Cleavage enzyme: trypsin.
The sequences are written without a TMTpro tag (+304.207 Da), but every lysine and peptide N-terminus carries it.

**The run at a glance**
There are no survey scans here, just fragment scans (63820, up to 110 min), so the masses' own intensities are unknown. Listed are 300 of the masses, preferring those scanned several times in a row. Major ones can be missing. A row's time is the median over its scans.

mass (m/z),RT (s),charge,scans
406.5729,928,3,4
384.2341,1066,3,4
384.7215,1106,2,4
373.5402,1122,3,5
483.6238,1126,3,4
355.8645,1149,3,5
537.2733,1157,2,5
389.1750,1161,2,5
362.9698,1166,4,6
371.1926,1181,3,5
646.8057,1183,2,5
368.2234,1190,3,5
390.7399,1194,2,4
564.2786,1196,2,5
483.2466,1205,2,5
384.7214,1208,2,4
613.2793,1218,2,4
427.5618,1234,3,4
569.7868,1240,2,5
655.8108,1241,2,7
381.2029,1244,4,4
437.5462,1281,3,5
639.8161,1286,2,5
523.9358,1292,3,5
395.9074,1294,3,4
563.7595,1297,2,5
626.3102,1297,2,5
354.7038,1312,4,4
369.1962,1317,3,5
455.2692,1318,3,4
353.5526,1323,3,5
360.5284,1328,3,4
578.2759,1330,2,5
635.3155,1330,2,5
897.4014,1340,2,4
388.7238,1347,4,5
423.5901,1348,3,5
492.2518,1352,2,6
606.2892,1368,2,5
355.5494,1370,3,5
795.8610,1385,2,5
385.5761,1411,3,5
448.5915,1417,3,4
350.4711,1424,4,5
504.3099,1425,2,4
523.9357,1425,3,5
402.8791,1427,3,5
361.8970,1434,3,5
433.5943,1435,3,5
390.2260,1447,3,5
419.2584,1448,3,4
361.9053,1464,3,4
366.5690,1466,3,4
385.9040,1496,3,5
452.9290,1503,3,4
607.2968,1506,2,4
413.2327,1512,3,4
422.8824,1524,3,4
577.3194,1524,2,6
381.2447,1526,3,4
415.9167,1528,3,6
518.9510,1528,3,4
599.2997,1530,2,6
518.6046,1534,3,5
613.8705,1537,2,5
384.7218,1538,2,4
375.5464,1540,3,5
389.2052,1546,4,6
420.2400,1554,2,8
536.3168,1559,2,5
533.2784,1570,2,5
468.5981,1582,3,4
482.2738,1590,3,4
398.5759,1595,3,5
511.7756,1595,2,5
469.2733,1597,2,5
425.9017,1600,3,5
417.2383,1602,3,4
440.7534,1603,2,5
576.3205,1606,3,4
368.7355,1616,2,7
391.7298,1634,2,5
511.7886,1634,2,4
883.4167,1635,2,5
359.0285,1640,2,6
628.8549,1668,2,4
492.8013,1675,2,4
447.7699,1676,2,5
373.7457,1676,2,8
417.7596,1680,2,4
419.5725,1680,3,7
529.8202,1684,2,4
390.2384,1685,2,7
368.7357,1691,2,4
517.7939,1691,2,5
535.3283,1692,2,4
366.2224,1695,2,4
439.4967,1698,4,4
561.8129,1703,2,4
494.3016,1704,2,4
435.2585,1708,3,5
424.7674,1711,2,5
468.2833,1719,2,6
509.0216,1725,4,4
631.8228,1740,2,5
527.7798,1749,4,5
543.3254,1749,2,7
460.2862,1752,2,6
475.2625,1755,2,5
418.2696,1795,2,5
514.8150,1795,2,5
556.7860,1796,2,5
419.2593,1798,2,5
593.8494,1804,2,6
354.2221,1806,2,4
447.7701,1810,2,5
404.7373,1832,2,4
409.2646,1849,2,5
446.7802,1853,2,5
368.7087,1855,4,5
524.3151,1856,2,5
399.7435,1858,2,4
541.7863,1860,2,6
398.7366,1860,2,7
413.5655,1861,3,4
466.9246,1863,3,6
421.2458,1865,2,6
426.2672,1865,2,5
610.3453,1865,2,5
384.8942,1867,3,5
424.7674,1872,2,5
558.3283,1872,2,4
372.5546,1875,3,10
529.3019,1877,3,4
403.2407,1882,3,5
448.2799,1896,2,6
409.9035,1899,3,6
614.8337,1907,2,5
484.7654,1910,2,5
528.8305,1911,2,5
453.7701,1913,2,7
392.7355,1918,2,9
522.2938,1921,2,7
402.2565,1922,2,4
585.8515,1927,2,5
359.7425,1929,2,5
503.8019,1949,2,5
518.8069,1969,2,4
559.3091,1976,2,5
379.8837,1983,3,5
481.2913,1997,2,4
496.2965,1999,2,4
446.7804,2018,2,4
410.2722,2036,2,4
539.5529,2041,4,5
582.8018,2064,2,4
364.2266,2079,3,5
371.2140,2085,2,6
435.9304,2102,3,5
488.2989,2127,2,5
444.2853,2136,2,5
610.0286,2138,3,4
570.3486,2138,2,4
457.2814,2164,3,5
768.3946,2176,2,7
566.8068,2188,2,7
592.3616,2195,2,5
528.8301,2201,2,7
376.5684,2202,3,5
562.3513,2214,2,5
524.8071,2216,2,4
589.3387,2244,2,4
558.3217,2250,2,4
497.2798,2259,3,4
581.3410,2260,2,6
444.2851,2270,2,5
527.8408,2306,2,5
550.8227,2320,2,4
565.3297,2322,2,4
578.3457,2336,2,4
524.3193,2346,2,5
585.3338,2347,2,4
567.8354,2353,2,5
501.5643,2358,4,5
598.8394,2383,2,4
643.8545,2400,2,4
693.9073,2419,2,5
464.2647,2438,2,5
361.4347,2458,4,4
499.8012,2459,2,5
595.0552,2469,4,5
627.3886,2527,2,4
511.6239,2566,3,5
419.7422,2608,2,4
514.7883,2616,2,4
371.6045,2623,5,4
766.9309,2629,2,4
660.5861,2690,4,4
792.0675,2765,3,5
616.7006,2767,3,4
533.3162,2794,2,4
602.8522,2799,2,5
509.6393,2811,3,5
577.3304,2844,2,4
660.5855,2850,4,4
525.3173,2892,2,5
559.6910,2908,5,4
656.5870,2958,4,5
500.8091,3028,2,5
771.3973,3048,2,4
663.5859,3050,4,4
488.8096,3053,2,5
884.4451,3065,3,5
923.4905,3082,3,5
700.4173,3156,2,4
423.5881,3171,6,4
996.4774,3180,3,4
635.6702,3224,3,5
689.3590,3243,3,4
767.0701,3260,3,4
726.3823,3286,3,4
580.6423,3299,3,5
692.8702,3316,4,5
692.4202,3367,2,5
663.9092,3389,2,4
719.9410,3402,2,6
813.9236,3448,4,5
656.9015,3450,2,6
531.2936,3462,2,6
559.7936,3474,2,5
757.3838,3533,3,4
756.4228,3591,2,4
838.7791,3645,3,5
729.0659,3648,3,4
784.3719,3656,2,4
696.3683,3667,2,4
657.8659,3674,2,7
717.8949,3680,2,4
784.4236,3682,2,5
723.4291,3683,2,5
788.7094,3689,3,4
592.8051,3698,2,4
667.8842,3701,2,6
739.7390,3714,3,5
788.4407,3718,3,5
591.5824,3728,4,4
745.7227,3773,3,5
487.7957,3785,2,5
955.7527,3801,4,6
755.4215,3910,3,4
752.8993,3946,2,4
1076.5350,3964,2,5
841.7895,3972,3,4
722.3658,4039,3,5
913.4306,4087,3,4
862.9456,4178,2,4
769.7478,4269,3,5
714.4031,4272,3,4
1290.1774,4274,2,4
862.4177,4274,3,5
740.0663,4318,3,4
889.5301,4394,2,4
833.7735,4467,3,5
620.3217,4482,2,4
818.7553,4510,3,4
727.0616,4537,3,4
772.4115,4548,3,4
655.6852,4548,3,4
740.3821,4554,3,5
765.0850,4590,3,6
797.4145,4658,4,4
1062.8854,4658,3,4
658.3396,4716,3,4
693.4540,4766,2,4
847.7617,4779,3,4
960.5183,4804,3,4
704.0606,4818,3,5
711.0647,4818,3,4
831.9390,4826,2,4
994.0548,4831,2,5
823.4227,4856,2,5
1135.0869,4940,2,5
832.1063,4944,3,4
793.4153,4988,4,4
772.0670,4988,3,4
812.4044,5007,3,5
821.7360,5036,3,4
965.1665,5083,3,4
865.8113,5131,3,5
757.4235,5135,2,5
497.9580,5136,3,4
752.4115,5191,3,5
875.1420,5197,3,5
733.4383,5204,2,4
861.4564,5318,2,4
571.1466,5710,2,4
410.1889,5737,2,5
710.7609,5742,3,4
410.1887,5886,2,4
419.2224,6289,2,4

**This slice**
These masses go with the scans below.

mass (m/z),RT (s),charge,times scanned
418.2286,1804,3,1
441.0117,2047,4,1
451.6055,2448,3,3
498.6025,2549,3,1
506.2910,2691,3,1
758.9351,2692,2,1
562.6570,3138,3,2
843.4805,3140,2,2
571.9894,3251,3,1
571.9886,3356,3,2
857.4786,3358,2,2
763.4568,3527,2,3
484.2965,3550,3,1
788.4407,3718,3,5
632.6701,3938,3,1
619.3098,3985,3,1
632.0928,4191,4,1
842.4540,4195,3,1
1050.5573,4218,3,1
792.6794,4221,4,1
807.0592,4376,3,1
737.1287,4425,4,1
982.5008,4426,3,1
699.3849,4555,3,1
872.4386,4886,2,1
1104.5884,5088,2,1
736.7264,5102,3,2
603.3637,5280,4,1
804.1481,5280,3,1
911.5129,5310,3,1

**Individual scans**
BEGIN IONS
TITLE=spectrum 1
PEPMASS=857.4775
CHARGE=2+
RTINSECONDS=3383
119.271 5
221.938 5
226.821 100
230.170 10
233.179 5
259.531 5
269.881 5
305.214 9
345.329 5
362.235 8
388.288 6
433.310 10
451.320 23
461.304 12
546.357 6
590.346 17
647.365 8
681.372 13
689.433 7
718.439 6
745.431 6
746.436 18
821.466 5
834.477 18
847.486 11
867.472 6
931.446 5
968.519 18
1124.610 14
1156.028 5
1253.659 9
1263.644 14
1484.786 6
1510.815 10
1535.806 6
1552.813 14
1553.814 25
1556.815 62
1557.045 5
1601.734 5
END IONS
Sequences that fit:
- GVEGVTSVS(+27.99)DK, probability 0.85
Marked peaks: 305.214 cleaved tag | 362.235 b1 | 433.310 a2 | 451.320 y1 | 461.304 b2 | 590.346 b3 | 647.365 b4 | 681.372 y3 | 718.439 a5 | 746.436 b5 | 847.486 b6 | 867.472 y5 | 968.519 y6 | 1124.610 y8 | 1253.659 y9 | 1263.644 b10

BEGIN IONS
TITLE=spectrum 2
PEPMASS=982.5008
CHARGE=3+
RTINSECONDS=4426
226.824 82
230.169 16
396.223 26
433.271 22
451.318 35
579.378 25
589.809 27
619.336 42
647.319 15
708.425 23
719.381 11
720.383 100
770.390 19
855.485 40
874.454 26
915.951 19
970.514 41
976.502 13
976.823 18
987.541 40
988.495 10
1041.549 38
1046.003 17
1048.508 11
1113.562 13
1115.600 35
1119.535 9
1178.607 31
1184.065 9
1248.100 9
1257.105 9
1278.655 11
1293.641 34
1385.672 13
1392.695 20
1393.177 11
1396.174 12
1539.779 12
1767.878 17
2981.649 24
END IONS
Sequences that fit:
- QGETPGLQYNFIDHADFEQK, probability 0.99
Marked peaks: 396.223 PGLQ internal | 433.271 b1 | 451.318 y1 | 579.378 y2 | 589.809 y7++ | 619.336 b3 | 647.319 y8++ | 708.425 y3 | 720.383 b4 | 855.485 y4 | 874.454 b6 | 915.951 y12++ | 970.514 y5 | 976.502 prec-H2O+++ | 976.823 prec-NH3+++ | 987.541 b7 | 988.495 b15++ | 1041.549 y6 | 1046.003 b16++ | 1113.562 y16++ | 1115.600 b8 | 1119.535 b17++ | 1178.607 y7 | 1184.065 b18++ | 1248.100 b19++ | 1257.105 y19++ | 1278.655 b9 | 1293.641 y8 | 1392.695 b10 | 1539.779 b11 | 1767.878 b13

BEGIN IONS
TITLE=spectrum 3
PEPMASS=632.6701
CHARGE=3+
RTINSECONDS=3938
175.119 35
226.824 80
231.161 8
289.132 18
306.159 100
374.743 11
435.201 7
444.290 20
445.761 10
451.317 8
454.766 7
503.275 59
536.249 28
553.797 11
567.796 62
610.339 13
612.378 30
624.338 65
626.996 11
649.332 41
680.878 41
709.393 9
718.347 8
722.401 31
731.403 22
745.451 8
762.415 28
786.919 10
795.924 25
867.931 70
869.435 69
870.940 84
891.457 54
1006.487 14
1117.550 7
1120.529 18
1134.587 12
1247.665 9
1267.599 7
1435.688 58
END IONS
Sequences that fit:
- RPAFNDEIITEMR, probability 0.99
Marked peaks: 175.119 y1 | 231.161 b1++ | 289.132 y2-NH3 | 306.159 y2 | 435.201 y3 | 445.761 b5++ | 503.275 b6++ | 536.249 y4 | 567.796 b7++ | 612.378 b3-NH3 | 624.338 b8++ | 626.996 prec-NH3+++ | 649.332 y5 | 680.878 b9++ | 718.347 y12++ | 722.401 b10-H2O++ | 731.403 b10++ | 762.415 y6 | 786.919 b11-H2O++ | 795.924 b11++ | 891.457 y7 | 1006.487 y8 | 1117.550 b7-NH3 | 1120.529 y9 | 1134.587 b7 | 1247.665 b8 | 1267.599 y10 | 1435.688 y12

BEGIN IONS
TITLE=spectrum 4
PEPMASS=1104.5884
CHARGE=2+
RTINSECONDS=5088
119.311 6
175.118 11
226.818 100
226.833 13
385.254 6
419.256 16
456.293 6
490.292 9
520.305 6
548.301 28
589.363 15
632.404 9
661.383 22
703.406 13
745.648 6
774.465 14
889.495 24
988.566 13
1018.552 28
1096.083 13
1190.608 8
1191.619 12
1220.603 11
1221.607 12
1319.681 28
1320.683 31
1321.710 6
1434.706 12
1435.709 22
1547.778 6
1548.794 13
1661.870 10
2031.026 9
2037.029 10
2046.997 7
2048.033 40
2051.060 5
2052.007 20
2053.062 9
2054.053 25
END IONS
Sequences that fit:
- NELLDVSDVSETINSIR, probability 0.99
Marked peaks: 175.118 y1 | 419.256 b1 | 520.305 a2 | 548.301 b2 | 661.383 b3 | 703.406 y6 | 774.465 b4 | 889.495 b5 | 988.566 b6 | 1018.552 y9 | 1096.083 prec-NH3++ | 1190.608 b8 | 1220.603 y11 | 1221.607 y11 isotope | 1319.681 y12 | 1320.683 y12 isotope | 1434.706 y13 | 1547.778 y14

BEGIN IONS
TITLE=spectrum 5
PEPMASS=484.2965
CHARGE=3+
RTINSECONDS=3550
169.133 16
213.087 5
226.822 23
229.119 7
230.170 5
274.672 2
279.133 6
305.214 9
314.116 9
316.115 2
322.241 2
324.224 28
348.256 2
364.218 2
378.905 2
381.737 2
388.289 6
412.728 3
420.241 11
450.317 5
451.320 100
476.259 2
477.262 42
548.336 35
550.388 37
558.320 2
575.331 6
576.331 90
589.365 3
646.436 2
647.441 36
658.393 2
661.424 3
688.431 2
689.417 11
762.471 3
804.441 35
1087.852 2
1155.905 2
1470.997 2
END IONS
Sequences that fit:
- DGVIDPVK, probability 0.99
Marked peaks: 213.087 DP internal | 229.119 ID internal | 305.214 cleaved tag | 324.224 y3++ | 381.737 y4++ | 420.241 b1 | 451.320 y1 | 477.262 b2 | 548.336 a3 | 550.388 y2 | 558.320 b3-H2O | 576.331 b3 | 647.441 y3 | 661.424 a4 | 689.417 b4 | 762.471 y4 | 804.441 b5

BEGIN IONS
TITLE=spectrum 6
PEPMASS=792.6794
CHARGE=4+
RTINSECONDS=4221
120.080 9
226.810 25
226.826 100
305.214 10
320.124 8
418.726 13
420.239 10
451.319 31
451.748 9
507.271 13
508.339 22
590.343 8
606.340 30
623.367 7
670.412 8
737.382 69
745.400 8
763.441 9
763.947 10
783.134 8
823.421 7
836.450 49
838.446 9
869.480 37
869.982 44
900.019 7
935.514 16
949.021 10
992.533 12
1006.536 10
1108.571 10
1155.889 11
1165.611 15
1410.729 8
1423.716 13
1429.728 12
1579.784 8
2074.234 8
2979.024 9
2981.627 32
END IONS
Sequences that fit:
- SDVMVVGFDGTP(+15.99)DGEKAVNDGK selected as M+2, probability 0.90
Marked peaks: 120.080 Imm-F | 305.214 cleaved tag | 320.124 GFD internal | 451.319 y1 | 507.271 b2 | 508.339 y2 | 606.340 b3 | 623.367 y3 | 670.412 y7++ | 737.382 b4 | 763.441 y9++ | 763.947 y9++ isotope | 836.450 b5 | 935.514 b6 | 992.533 b7

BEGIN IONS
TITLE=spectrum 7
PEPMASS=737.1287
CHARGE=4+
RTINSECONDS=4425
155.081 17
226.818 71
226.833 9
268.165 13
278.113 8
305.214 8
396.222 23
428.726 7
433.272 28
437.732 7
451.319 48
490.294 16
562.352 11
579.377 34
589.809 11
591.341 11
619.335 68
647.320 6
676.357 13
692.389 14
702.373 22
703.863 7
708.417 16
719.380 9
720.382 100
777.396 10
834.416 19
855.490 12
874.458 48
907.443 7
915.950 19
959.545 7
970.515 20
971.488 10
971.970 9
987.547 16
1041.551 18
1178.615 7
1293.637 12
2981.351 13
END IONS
Same neutral mass as scan 2, in a different charge state and at about the same time. Recurring here: scan 2's y4, y5, y6, y7, y7++, y8, y8++ and y12++.
Sequences that fit:
- QGETPGLQYNFIDHADFEQK, probability 0.99
Marked peaks: 155.081 PG internal | 268.165 PGL internal | 278.113 YN internal | 305.214 cleaved tag | 396.222 PGLQ internal | 433.272 b1 | 451.319 y1 | 490.294 b2 | 562.352 y2-NH3 | 579.377 y2 | 589.809 y7++ | 591.341 a3 | 619.335 b3 | 647.320 y8++ | 692.389 a4 | 702.373 b4-H2O | 703.863 y9++ | 708.417 y3 | 720.382 b4 | 777.396 y10++ | 834.416 y11++ | 855.490 y4 | 874.458 b6 | 907.443 y12-NH3++ | 915.950 y12++ | 959.545 a7 | 970.515 y5 | 987.547 b7 | 1041.551 y6 | 1178.615 y7 | 1293.637 y8

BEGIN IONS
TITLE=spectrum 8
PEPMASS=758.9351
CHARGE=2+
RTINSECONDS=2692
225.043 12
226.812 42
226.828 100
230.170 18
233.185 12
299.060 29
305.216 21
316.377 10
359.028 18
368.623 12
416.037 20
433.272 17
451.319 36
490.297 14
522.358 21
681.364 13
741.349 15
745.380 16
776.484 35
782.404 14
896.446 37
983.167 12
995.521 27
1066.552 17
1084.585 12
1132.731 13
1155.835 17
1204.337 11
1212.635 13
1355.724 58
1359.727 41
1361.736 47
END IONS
Sequences that fit:
- QGYENVAK, probability 0.99
Marked peaks: 305.216 cleaved tag | 433.272 b1 | 451.319 y1 | 490.297 b2 | 522.358 y2 | 782.404 b4 | 896.446 b5 | 995.521 b6 | 1066.552 b7

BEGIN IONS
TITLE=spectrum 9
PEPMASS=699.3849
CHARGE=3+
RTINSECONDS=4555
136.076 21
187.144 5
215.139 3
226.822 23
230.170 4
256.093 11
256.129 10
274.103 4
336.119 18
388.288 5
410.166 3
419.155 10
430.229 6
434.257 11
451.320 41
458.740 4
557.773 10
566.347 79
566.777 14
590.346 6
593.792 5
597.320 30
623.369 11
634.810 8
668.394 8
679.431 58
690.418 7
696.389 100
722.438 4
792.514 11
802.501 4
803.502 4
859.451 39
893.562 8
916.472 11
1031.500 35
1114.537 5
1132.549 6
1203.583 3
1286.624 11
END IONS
Sequences that fit:
- EYVYGDTATLLDK, probability 0.99
Marked peaks: 136.076 Imm-Y | 187.144 TL-CO internal | 215.139 TL internal | 256.093 GDT-H2O internal | 274.103 GDT internal | 336.119 YGD internal | 434.257 b1 | 451.320 y1 | 566.347 y2 | 597.320 b2 | 668.394 a3 | 679.431 y3 | 696.389 b3 | 792.514 y4 | 859.451 b4 | 893.562 y5 | 916.472 b5 | 1031.500 b6 | 1114.537 b7-H2O | 1132.549 b7 | 1203.583 b8 | 1286.624 b9-H2O

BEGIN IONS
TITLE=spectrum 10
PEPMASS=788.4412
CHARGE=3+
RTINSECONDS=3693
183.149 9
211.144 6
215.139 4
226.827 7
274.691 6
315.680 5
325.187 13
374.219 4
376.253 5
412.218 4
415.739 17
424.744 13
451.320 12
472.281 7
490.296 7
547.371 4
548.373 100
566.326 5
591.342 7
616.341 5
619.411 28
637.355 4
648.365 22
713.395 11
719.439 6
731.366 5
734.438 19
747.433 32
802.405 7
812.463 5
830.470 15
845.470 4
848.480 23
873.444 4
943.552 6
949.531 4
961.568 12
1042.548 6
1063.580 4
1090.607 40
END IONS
Sequences that fit:
- ANTGVTLEPINSQN(+0.98)APK, probability 0.98
Marked peaks: 183.149 PI-CO internal | 211.144 PI internal | 215.139 TL internal | 274.691 y2++ | 325.187 PIN internal | 376.253 b1 | 412.218 PINS internal | 451.320 y1 | 472.281 b2-H2O | 490.296 b2 | 548.373 y2 | 591.342 b3 | 619.411 y3 | 637.355 y9++ | 648.365 b4 | 719.439 a5 | 734.438 y4 | 747.433 b5 | 830.470 b6-H2O | 845.470 y5-NH3 | 848.480 b6 | 943.552 b7-H2O | 949.531 y6 | 961.568 b7 | 1063.580 y7 | 1090.607 b8

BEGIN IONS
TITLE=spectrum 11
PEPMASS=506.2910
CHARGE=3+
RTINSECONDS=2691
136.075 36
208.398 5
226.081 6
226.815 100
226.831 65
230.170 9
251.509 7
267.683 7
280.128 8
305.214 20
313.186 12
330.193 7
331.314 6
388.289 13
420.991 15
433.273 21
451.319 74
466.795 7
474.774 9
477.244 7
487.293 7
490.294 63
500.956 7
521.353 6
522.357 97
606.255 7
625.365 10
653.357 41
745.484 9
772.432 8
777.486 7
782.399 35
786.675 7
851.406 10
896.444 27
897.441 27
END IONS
Same neutral mass as scan 8, at another charge and at about the same time. Shared peaks include that scan's b1, b2, b4, b5, y1 and y2.
Sequences that fit:
- QGYENVAK, probability 0.99
Marked peaks: 136.075 Imm-Y | 305.214 cleaved tag | 433.273 b1 | 451.319 y1 | 490.294 b2 | 522.357 y2 | 625.365 a3 | 653.357 b3 | 782.399 b4 | 896.444 b5 | 897.441 b5 isotope

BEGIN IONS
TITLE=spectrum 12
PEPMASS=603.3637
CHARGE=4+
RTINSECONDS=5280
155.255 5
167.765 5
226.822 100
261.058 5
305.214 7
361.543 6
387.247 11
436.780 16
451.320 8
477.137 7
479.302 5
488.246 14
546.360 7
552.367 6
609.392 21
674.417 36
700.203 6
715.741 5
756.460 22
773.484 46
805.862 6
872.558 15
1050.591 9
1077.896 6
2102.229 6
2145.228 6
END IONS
Sequences that fit:
- LGAAGVVVAGSGVQAIFGTK, probability 0.90
Marked peaks: 305.214 cleaved tag | 451.320 y1 | 546.360 b3 | 552.367 y2 | 609.392 y3 | 674.417 b5 | 756.460 y4 | 773.484 b6 | 872.558 b7

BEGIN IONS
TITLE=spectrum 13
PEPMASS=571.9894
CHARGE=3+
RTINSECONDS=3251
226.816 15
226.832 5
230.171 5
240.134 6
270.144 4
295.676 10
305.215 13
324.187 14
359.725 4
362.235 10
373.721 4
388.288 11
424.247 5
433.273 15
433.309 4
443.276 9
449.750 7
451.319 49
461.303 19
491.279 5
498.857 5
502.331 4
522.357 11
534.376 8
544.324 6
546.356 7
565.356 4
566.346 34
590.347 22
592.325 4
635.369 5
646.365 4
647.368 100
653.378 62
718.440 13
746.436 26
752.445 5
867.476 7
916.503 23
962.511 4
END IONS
The same neutral mass as scan 1, in a different charge state, but 2 min earlier. A modification may sit on another residue here, which would move the fragments between the two sites. Recurring here: that scan's b1, b2, b3, b4, b5, y1 and y5.
Sequences that fit:
- GVEGVTS(+27.99)VSDK, probability 0.90
Marked peaks: 305.215 cleaved tag | 362.235 b1 | 433.309 a2 | 451.319 y1 | 461.303 b2 | 566.346 y2 | 590.347 b3 | 635.369 y3-H2O | 647.368 b4 | 653.378 y3 | 718.440 a5 | 746.436 b5 | 752.445 y4 | 867.476 y5 | 962.511 b7

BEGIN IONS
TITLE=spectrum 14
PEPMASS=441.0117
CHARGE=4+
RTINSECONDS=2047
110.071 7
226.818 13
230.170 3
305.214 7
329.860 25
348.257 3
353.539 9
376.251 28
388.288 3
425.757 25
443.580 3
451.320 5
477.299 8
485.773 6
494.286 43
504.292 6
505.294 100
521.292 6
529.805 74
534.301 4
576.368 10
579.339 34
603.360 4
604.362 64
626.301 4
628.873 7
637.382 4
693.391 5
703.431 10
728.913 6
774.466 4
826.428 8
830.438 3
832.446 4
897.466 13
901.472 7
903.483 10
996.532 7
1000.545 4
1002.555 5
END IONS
Sequences that fit:
- AEVVAHGRGEK, probability 0.99
Marked peaks: 110.071 Imm-H | 305.214 cleaved tag | 329.860 y6+++ | 348.257 a1 | 353.539 y7+++ | 376.251 b1 | 425.757 y5++ | 451.320 y1 | 477.299 a2 | 485.773 y6-NH3++ | 494.286 y6++ | 505.294 b2 | 521.292 y7-NH3++ | 529.805 y7++ | 576.368 a3 | 579.339 y8++ | 604.362 b3 | 628.873 y9++ | 637.382 y3 | 693.391 y10++ | 703.431 b4 | 774.466 b5

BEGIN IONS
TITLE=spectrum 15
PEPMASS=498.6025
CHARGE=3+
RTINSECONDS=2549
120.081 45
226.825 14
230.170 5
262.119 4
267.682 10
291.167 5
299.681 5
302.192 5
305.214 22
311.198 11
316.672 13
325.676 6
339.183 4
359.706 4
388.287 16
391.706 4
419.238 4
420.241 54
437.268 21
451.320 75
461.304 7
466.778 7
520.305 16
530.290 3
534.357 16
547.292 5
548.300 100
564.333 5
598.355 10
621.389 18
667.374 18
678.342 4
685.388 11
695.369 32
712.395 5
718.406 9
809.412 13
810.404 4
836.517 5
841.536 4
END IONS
Sequences that fit:
- DQFNSM(+15.99)K, probability 0.99
Marked peaks: 120.081 Imm-F | 262.119 FN internal | 267.682 y2-CH4SO++ | 291.167 y2-NH3++ | 299.681 y2++ | 305.214 cleaved tag | 391.706 y4-NH3++ | 420.241 b1 | 451.320 y1 | 520.305 a2 | 530.290 b2-H2O | 534.357 y2-CH4SO | 548.300 b2 | 598.355 y2 | 621.389 y3-CH4SO | 667.374 a3 | 678.342 b3-NH3 | 685.388 y3 | 695.369 b3 | 809.412 b4

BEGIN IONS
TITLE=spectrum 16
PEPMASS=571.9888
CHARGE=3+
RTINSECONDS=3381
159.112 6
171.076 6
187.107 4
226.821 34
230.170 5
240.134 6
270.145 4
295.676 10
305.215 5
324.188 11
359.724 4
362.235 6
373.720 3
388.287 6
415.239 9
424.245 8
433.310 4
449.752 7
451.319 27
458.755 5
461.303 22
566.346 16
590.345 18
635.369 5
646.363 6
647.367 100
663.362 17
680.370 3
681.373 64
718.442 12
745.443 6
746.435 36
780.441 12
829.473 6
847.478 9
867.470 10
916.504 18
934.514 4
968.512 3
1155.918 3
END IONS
The same precursor as scan 13, but 2 min later. A modification may sit on another residue here, which would move the fragments between the two sites. Recurring here: that scan's b1, b2, b3, b4, b5, y1, y2 and y5.
Sequences that fit:
- GVEGVTSVS(+27.99)DK, probability 0.90
Marked peaks: 159.112 SV-CO internal | 187.107 SV internal | 305.215 cleaved tag | 362.235 b1 | 433.310 a2 | 451.319 y1 | 461.303 b2 | 566.346 y2 | 590.345 b3 | 647.367 b4 | 663.362 y3-H2O | 681.373 y3 | 718.442 a5 | 746.435 b5 | 780.441 y4 | 829.473 b6-H2O | 847.478 b6 | 867.470 y5 | 916.504 b7-H2O | 934.514 b7 | 968.512 y6

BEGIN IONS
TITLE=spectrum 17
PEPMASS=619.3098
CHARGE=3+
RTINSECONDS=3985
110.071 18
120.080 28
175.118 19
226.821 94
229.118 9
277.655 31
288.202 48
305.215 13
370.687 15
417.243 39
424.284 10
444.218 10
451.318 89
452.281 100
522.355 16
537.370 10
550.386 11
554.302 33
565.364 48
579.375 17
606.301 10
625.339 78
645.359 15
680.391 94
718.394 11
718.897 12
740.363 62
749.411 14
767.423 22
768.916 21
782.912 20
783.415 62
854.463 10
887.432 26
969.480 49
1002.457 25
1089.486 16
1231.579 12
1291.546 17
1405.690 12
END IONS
Sequences that fit:
- FIDSSDFDAHEIR, probability 0.99
Marked peaks: 110.071 Imm-H | 120.080 Imm-F | 175.118 y1 | 229.118 ID internal | 277.655 y4++ | 288.202 y2 | 305.215 cleaved tag | 370.687 y6++ | 417.243 y3 | 424.284 a1 | 444.218 y7++ | 452.281 b1 | 537.370 a2 | 554.302 y4 | 565.364 b2 | 625.339 y5 | 680.391 b3 | 740.363 y6 | 749.411 b4-H2O | 767.423 b4 | 887.432 y7 | 969.480 b6 | 1002.457 y8 | 1089.486 y9 | 1231.579 b8 | 1291.546 y11

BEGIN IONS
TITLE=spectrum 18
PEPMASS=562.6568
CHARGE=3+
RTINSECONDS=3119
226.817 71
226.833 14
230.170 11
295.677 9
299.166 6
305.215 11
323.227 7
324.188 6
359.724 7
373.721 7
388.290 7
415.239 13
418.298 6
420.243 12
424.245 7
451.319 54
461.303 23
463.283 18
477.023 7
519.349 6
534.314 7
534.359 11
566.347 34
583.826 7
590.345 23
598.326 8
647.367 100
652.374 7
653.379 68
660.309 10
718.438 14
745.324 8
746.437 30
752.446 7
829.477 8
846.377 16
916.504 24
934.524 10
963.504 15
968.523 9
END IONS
Relative to scan 1, the neutral mass is about 27.99 Da lighter. Recurring here: that scan's b2, b3, b4, b5 and y1. Shifted by that mass: that scan's y3 to 653.379.
Sequences that fit:
- GVEGVTSVSDK, probability 0.99
Marked peaks: 305.215 cleaved tag | 420.243 y5++ | 451.319 y1 | 461.303 b2 | 566.347 y2 | 590.345 b3 | 647.367 b4 | 653.379 y3 | 718.438 a5 | 746.437 b5 | 752.446 y4 | 829.477 b6-H2O | 916.504 b7-H2O

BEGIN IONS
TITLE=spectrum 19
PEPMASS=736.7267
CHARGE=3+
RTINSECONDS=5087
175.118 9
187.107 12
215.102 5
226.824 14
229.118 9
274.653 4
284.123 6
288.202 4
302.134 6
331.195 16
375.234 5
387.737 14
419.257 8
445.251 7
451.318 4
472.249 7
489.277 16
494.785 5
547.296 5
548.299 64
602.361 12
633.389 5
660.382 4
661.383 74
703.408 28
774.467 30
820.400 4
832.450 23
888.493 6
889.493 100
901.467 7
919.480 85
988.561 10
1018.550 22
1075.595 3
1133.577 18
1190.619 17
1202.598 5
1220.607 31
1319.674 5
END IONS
Same neutral mass as scan 4, in a different charge state and at about the same time. Recurring here: that scan's b5, b6, b8, y1, y6, y9, y11 and y12.
Sequences that fit:
- NELLDVSDVSETINSIR, probability 0.99
Marked peaks: 175.118 y1 | 187.107 VS internal | 215.102 DV internal | 229.118 LD internal | 284.123 DVS-H2O internal | 288.202 y2 | 302.134 DVS internal | 375.234 y3 | 419.257 b1 | 472.249 y4-NH3 | 489.277 y4 | 548.299 b2 | 602.361 y5 | 633.389 a3 | 661.383 b3 | 703.408 y6 | 774.467 b4 | 832.450 y7 | 889.493 b5 | 901.467 y8-H2O | 919.480 y8 | 988.561 b6 | 1018.550 y9 | 1075.595 b7 | 1133.577 y10 | 1190.619 b8 | 1202.598 y11-H2O | 1220.607 y11 | 1319.674 y12

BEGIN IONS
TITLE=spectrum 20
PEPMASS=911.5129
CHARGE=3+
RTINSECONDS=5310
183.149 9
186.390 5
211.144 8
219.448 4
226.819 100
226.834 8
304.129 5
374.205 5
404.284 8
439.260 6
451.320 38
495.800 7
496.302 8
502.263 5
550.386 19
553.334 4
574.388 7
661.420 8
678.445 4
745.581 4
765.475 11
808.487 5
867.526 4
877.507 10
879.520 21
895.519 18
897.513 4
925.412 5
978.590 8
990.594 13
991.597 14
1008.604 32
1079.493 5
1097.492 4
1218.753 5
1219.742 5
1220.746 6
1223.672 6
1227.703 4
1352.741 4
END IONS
Sequences that fit:
- VGLSFSLPIYQGGMVNSQVK, probability 0.99
Marked peaks: 183.149 LP-CO internal | 211.144 LP internal | 374.205 PIY internal | 404.284 b1 | 451.320 y1 | 502.263 PIYQ internal | 550.386 y2 | 574.388 b3 | 661.420 b4 | 678.445 y3 | 765.475 y4 | 808.487 b5 | 867.526 a6 | 877.507 b6-H2O | 879.520 y5 | 895.519 b6 | 978.590 y6 | 990.594 b7-H2O | 991.597 b7-H2O isotope | 1008.604 b7 | 1223.672 y9

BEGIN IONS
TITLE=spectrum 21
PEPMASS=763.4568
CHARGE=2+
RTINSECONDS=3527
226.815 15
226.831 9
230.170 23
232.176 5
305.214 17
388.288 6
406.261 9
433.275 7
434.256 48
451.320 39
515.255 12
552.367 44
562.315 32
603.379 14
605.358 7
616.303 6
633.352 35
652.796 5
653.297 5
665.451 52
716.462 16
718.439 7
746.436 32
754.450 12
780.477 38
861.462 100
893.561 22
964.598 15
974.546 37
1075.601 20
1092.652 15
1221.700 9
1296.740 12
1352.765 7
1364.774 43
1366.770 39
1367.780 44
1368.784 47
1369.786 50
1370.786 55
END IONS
Sequences that fit:
- EQALDITK, probability 0.50
- EQALDLTK, probability 0.50
Marked peaks, assuming the first: 305.214 cleaved tag | 406.261 a1 | 434.256 b1 | 451.320 y1 | 552.367 y2 | 562.315 b2 | 605.358 a3 | 633.352 b3 | 665.451 y3 | 718.439 a4 | 746.436 b4 | 754.450 prec-H2O++ | 780.477 y4 | 861.462 b5 | 893.561 y5 | 964.598 y6 | 974.546 b6 | 1075.601 b7 | 1092.652 y7

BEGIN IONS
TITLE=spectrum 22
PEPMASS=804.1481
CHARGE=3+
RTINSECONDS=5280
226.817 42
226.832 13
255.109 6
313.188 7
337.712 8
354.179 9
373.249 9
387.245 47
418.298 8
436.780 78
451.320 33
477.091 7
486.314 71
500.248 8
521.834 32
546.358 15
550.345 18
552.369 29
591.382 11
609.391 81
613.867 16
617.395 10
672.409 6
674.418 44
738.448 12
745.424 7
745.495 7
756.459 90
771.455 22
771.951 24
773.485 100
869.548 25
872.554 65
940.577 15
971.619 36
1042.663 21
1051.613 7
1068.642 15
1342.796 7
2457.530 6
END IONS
Same neutral mass as scan 12, in a different charge state and at about the same time. Recurring here: scan 12's b3, b5, b6, b7, y1, y2, y3 and y4.
Sequences that fit:
- LGAAGVVVAGSGVQAIFGTK, probability 0.99
Marked peaks: 313.188 QAI internal | 418.298 b1 | 451.320 y1 | 546.358 b3 | 552.369 y2 | 591.382 y3-H2O | 609.391 y3 | 617.395 b4 | 674.418 b5 | 738.448 y4-H2O | 745.495 a6 | 756.459 y4 | 773.485 b6 | 869.548 y5 | 872.554 b7 | 940.577 y6 | 971.619 b8 | 1042.663 b9 | 1051.613 y7-NH3 | 1068.642 y7 | 1342.796 b13

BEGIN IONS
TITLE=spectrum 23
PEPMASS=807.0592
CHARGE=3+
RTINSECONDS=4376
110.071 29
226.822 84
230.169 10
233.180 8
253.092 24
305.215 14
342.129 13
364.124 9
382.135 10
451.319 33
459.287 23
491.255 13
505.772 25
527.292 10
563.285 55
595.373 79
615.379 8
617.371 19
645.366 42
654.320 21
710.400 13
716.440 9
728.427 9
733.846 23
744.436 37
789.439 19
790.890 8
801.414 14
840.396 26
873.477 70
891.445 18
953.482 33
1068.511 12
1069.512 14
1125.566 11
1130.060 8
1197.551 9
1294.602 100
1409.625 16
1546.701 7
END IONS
Sequences that fit:
- PGWVEHDPEDIWYSTQR, probability 0.99
Marked peaks: 110.071 Imm-H | 253.092 HD internal | 305.215 cleaved tag | 342.129 DPE internal | 364.124 EHD-H2O internal | 382.135 EHD internal | 459.287 b2 | 491.255 y4 | 505.772 b6++ | 563.285 b7++ | 617.371 a3 | 645.366 b3 | 654.320 y5 | 716.440 a4 | 733.846 b10++ | 744.436 b4 | 840.396 y6 | 873.477 b5 | 953.482 y7 | 1068.511 y8 | 1069.512 y8 isotope | 1125.566 b7 | 1197.551 y9 | 1294.602 y10 | 1409.625 y11 | 1546.701 y12

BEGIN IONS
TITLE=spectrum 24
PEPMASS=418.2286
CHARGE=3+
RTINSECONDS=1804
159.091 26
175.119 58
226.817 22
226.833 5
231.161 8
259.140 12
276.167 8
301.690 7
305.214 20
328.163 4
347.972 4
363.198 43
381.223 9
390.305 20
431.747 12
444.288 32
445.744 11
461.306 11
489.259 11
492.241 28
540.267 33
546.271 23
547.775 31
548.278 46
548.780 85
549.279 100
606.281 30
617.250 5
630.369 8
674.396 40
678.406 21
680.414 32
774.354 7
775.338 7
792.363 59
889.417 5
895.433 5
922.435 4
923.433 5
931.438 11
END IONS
Sequences that fit:
- RWNQ(+0.98)STR, probability 0.99
Marked peaks: 159.091 Imm-W | 175.119 y1 | 231.161 b1++ | 259.140 y2-NH3 | 276.167 y2 | 305.214 cleaved tag | 363.198 y3 | 381.223 b3++ | 445.744 b4++ | 489.259 b5++ | 492.241 y4 | 606.281 y5 | 630.369 b2-NH3 | 774.354 y6-H2O | 775.338 y6-NH3 | 792.363 y6

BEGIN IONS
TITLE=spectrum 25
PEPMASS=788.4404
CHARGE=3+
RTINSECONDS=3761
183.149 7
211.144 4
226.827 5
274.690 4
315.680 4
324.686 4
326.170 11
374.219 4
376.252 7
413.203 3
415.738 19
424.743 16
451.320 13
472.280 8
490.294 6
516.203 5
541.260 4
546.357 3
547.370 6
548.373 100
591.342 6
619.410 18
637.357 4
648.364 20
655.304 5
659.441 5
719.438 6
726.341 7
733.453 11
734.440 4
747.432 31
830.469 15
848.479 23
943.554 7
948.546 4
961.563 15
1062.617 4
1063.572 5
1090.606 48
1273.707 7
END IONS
Same precursor as scan 10. A modification may sit on another residue here, which would move the fragments between the two sites. Shared peaks include scan 10's b7, b8, y1, y2, y2++, y3, y7 and y9++.
Sequences that fit:
- ANTGVTLEPIN(+0.98)SQNAPK, probability 0.85
- ANTGVTLEPINSQN(+0.98)APK, probability 0.05
Marked peaks, assuming the first: 183.149 PI-CO internal | 211.144 PI internal | 274.690 y2++ | 326.170 PIN(+0.98) internal | 376.252 b1 | 413.203 PIN(+0.98)S internal | 451.320 y1 | 472.280 b2-H2O | 490.294 b2 | 541.260 PIN(+0.98)SQ internal | 548.373 y2 | 591.342 b3 | 619.410 y3 | 637.357 y9++ | 648.364 b4 | 655.304 PIN(+0.98)SQN internal | 719.438 a5 | 733.453 y4 | 747.432 b5 | 830.469 b6-H2O | 848.479 b6 | 943.554 b7-H2O | 948.546 y6 | 961.563 b7 | 1062.617 a8 | 1063.572 y7 | 1090.606 b8 | 1273.707 y9

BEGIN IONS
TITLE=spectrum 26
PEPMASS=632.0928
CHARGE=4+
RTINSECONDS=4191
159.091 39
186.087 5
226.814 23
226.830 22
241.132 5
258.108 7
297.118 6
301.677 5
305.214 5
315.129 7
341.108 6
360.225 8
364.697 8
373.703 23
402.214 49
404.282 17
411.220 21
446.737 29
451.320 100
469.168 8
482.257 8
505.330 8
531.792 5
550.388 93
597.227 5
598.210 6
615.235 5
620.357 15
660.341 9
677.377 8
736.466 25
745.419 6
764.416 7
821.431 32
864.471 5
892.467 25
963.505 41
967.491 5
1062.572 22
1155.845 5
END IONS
Sequences that fit:
- VTDGSGAAVQEGQGDLWVK, probability 0.99
Marked peaks: 159.091 Imm-W | 186.087 GQ internal | 258.108 QE internal | 297.118 QEG-H2O internal | 305.214 cleaved tag | 315.129 QEG internal | 360.225 y3-NH3++ | 404.282 b1 | 451.320 y1 | 505.330 b2 | 550.388 y2 | 620.357 b3 | 677.377 b4 | 736.466 y3 | 764.416 b5 | 821.431 b6 | 864.471 a7 | 892.467 b7 | 963.505 b8 | 1062.572 b9

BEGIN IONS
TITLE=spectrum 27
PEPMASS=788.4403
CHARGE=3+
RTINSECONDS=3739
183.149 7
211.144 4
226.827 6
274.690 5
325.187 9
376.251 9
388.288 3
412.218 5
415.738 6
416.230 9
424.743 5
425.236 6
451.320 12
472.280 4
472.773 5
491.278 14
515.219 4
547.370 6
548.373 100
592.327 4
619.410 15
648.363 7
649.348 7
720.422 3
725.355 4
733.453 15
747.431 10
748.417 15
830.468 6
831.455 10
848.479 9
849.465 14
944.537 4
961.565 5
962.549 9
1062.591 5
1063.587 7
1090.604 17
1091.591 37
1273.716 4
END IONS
Same precursor as scan 25 and at about the same time. A modification may sit on another residue here, which would move the fragments between the two sites. Shared peaks include that scan's b1, y1, y2, y2++, y3 and y4.
Sequences that fit:
- AN(+0.98)TGVTLEPINSQNAPK, probability 0.99
Marked peaks: 183.149 PI-CO internal | 211.144 PI internal | 274.690 y2++ | 325.187 PIN internal | 376.251 b1 | 412.218 PINS internal | 451.320 y1 | 491.278 b2 | 548.373 y2 | 592.327 b3 | 619.410 y3 | 649.348 b4 | 720.422 a5 | 733.453 y4 | 748.417 b5 | 831.455 b6-H2O | 849.465 b6 | 944.537 b7-H2O | 962.549 b7 | 1062.591 y7 | 1091.591 b8

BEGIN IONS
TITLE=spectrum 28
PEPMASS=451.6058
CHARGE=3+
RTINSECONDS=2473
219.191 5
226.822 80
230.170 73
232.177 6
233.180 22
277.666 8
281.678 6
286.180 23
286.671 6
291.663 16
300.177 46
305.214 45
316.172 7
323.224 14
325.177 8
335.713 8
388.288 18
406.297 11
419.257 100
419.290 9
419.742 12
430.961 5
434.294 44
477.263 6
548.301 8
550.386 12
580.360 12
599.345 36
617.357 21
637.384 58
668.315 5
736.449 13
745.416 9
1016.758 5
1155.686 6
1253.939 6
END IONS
Sequences that fit:
- NPTVGEK, probability 0.95
Marked peaks: 281.678 y2-H2O++ | 305.214 cleaved tag | 419.257 b1 | 434.294 y1-NH3 | 580.360 y2 | 599.345 b3-H2O | 617.357 b3 | 637.384 y3 | 736.449 y4

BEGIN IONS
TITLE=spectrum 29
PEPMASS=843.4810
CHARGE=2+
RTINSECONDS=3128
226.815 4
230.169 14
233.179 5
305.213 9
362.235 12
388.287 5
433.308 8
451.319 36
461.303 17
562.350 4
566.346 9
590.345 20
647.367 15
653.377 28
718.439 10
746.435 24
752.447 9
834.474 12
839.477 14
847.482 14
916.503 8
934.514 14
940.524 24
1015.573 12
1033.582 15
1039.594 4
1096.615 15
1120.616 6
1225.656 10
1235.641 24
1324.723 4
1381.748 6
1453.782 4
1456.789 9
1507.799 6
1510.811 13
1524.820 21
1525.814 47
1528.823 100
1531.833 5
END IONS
Same neutral mass as scan 18, at another charge and at about the same time. Recurring here: that scan's b2, b3, b4, b5, y1, y2, y3 and y4.
Sequences that fit:
- GVEGVTSVSDK, probability 0.99
Marked peaks: 305.213 cleaved tag | 362.235 b1 | 433.308 a2 | 451.319 y1 | 461.303 b2 | 562.350 a3 | 566.346 y2 | 590.345 b3 | 647.367 b4 | 653.377 y3 | 718.439 a5 | 746.435 b5 | 752.447 y4 | 834.474 prec-H2O++ | 839.477 y5 | 847.482 b6 | 916.503 b7-H2O | 934.514 b7 | 940.524 y6 | 1015.573 b8-H2O | 1033.582 b8 | 1039.594 y7 | 1096.615 y8 | 1120.616 b9 | 1225.656 y9 | 1235.641 b10 | 1324.723 y10

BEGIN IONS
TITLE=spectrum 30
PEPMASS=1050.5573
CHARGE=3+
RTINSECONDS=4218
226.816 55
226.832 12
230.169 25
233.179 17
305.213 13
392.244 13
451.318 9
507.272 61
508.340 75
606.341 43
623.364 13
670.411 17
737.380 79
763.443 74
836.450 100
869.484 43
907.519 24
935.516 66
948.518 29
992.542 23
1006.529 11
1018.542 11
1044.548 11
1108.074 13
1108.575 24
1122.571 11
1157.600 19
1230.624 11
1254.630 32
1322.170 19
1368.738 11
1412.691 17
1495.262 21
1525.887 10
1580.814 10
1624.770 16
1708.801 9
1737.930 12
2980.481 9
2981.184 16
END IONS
Sequences that fit:
- SDVMVVGFDGTPDGEKAVNDGK, probability 0.99
Marked peaks: 305.213 cleaved tag | 392.244 b1 | 451.318 y1 | 507.272 b2 | 508.340 y2 | 606.341 b3 | 623.364 y3 | 670.411 y7++ | 737.380 b4 | 763.443 y9++ | 836.450 b5 | 869.484 y11++ | 907.519 y6 | 935.516 b6 | 948.518 y13++ | 992.542 b7 | 1044.548 prec-H2O+++ | 1108.074 y16++ | 1108.575 y16++ isotope | 1157.600 b17++ | 1254.630 b9 | 1412.691 b11 | 1525.887 y9 | 1624.770 b13

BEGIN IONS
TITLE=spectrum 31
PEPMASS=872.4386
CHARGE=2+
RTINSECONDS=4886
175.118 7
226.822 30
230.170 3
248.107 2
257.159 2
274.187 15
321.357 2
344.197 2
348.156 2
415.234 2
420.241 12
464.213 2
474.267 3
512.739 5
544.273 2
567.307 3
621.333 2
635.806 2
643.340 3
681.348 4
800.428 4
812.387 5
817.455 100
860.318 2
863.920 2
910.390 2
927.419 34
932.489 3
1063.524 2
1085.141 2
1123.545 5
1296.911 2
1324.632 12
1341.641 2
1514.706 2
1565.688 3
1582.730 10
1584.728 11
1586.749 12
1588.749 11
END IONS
Sequences that fit:
- DFNMDPVFAEVR, probability 0.99
Marked peaks: 175.118 y1 | 257.159 y2-NH3 | 274.187 y2 | 344.197 PVF internal | 348.156 FAE internal | 415.234 PVFA internal | 420.241 b1 | 474.267 y4 | 544.273 PVFAE internal | 567.307 b2 | 621.333 y5 | 643.340 PVFAEV internal | 681.348 b3 | 800.428 y7-NH3 | 812.387 b4 | 817.455 y7 | 863.920 prec-NH3++ | 910.390 b5-NH3 | 927.419 b5 | 932.489 y8 | 1063.524 y9 | 1123.545 b7 | 1324.632 y11 | 1341.641 b9

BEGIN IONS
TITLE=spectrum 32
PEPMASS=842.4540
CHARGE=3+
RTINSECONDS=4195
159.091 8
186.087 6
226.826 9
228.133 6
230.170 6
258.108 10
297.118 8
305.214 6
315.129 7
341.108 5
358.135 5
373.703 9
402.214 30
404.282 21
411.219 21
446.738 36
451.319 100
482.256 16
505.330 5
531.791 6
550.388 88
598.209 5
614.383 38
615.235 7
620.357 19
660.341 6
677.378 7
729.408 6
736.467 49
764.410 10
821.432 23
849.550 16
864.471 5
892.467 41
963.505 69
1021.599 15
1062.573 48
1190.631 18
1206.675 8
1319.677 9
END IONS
The same neutral mass as scan 26, at another charge and at about the same time. Shared peaks include that scan's b5, b6, b7, b8, b9, y1, y2 and y3.
Sequences that fit:
- VTDGSGAAVQEGQGDLWVK, probability 0.99
Marked peaks: 159.091 Imm-W | 186.087 GQ internal | 228.133 VQ internal | 258.108 QE internal | 297.118 QEG-H2O internal | 305.214 cleaved tag | 315.129 QEG internal | 358.135 GQGD internal | 404.282 b1 | 451.319 y1 | 505.330 b2 | 550.388 y2 | 620.357 b3 | 677.378 b4 | 736.467 y3 | 764.410 b5 | 821.432 b6 | 849.550 y4 | 864.471 a7 | 892.467 b7 | 963.505 b8 | 1021.599 y6 | 1062.573 b9 | 1190.631 b10 | 1206.675 y8 | 1319.677 b11

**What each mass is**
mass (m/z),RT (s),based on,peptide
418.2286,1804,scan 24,RWNQ(+0.98)STR
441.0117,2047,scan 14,AEVVAHGRGEK
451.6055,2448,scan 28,NPTVGEK
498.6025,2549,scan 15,DQFNSM(+15.99)K
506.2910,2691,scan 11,QGYENVAK
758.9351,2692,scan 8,QGYENVAK
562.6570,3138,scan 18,GVEGVTSVSDK
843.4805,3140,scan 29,GVEGVTSVSDK
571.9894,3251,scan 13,GVEGVTS(+27.99)VSDK
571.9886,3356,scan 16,GVEGVTSVS(+27.99)DK
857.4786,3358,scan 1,GVEGVTSVS(+27.99)DK
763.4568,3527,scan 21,EQALDITK (I or L uncertain)
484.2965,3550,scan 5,DGVIDPVK
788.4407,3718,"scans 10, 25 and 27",AN(+0.98)TGVTLEPINSQNAPK
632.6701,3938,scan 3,RPAFNDEIITEMR
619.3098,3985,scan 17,FIDSSDFDAHEIR
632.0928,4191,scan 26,VTDGSGAAVQEGQGDLWVK
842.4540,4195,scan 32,VTDGSGAAVQEGQGDLWVK
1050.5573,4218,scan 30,SDVMVVGFDGTPDGEKAVNDGK
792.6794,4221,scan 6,SDVMVVGFDGTP(+15.99)DGEKAVNDGK selected as M+2
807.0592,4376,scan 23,PGWVEHDPEDIWYSTQR
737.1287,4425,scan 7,QGETPGLQYNFIDHADFEQK
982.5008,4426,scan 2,QGETPGLQYNFIDHADFEQK
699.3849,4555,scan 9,EYVYGDTATLLDK
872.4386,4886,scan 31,DFNMDPVFAEVR
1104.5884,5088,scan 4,NELLDVSDVSETINSIR
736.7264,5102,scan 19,NELLDVSDVSETINSIR
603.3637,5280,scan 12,LGAAGVVVAGSGVQAIFGTK
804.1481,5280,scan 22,LGAAGVVVAGSGVQAIFGTK
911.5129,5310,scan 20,VGLSFSLPIYQGGMVNSQVK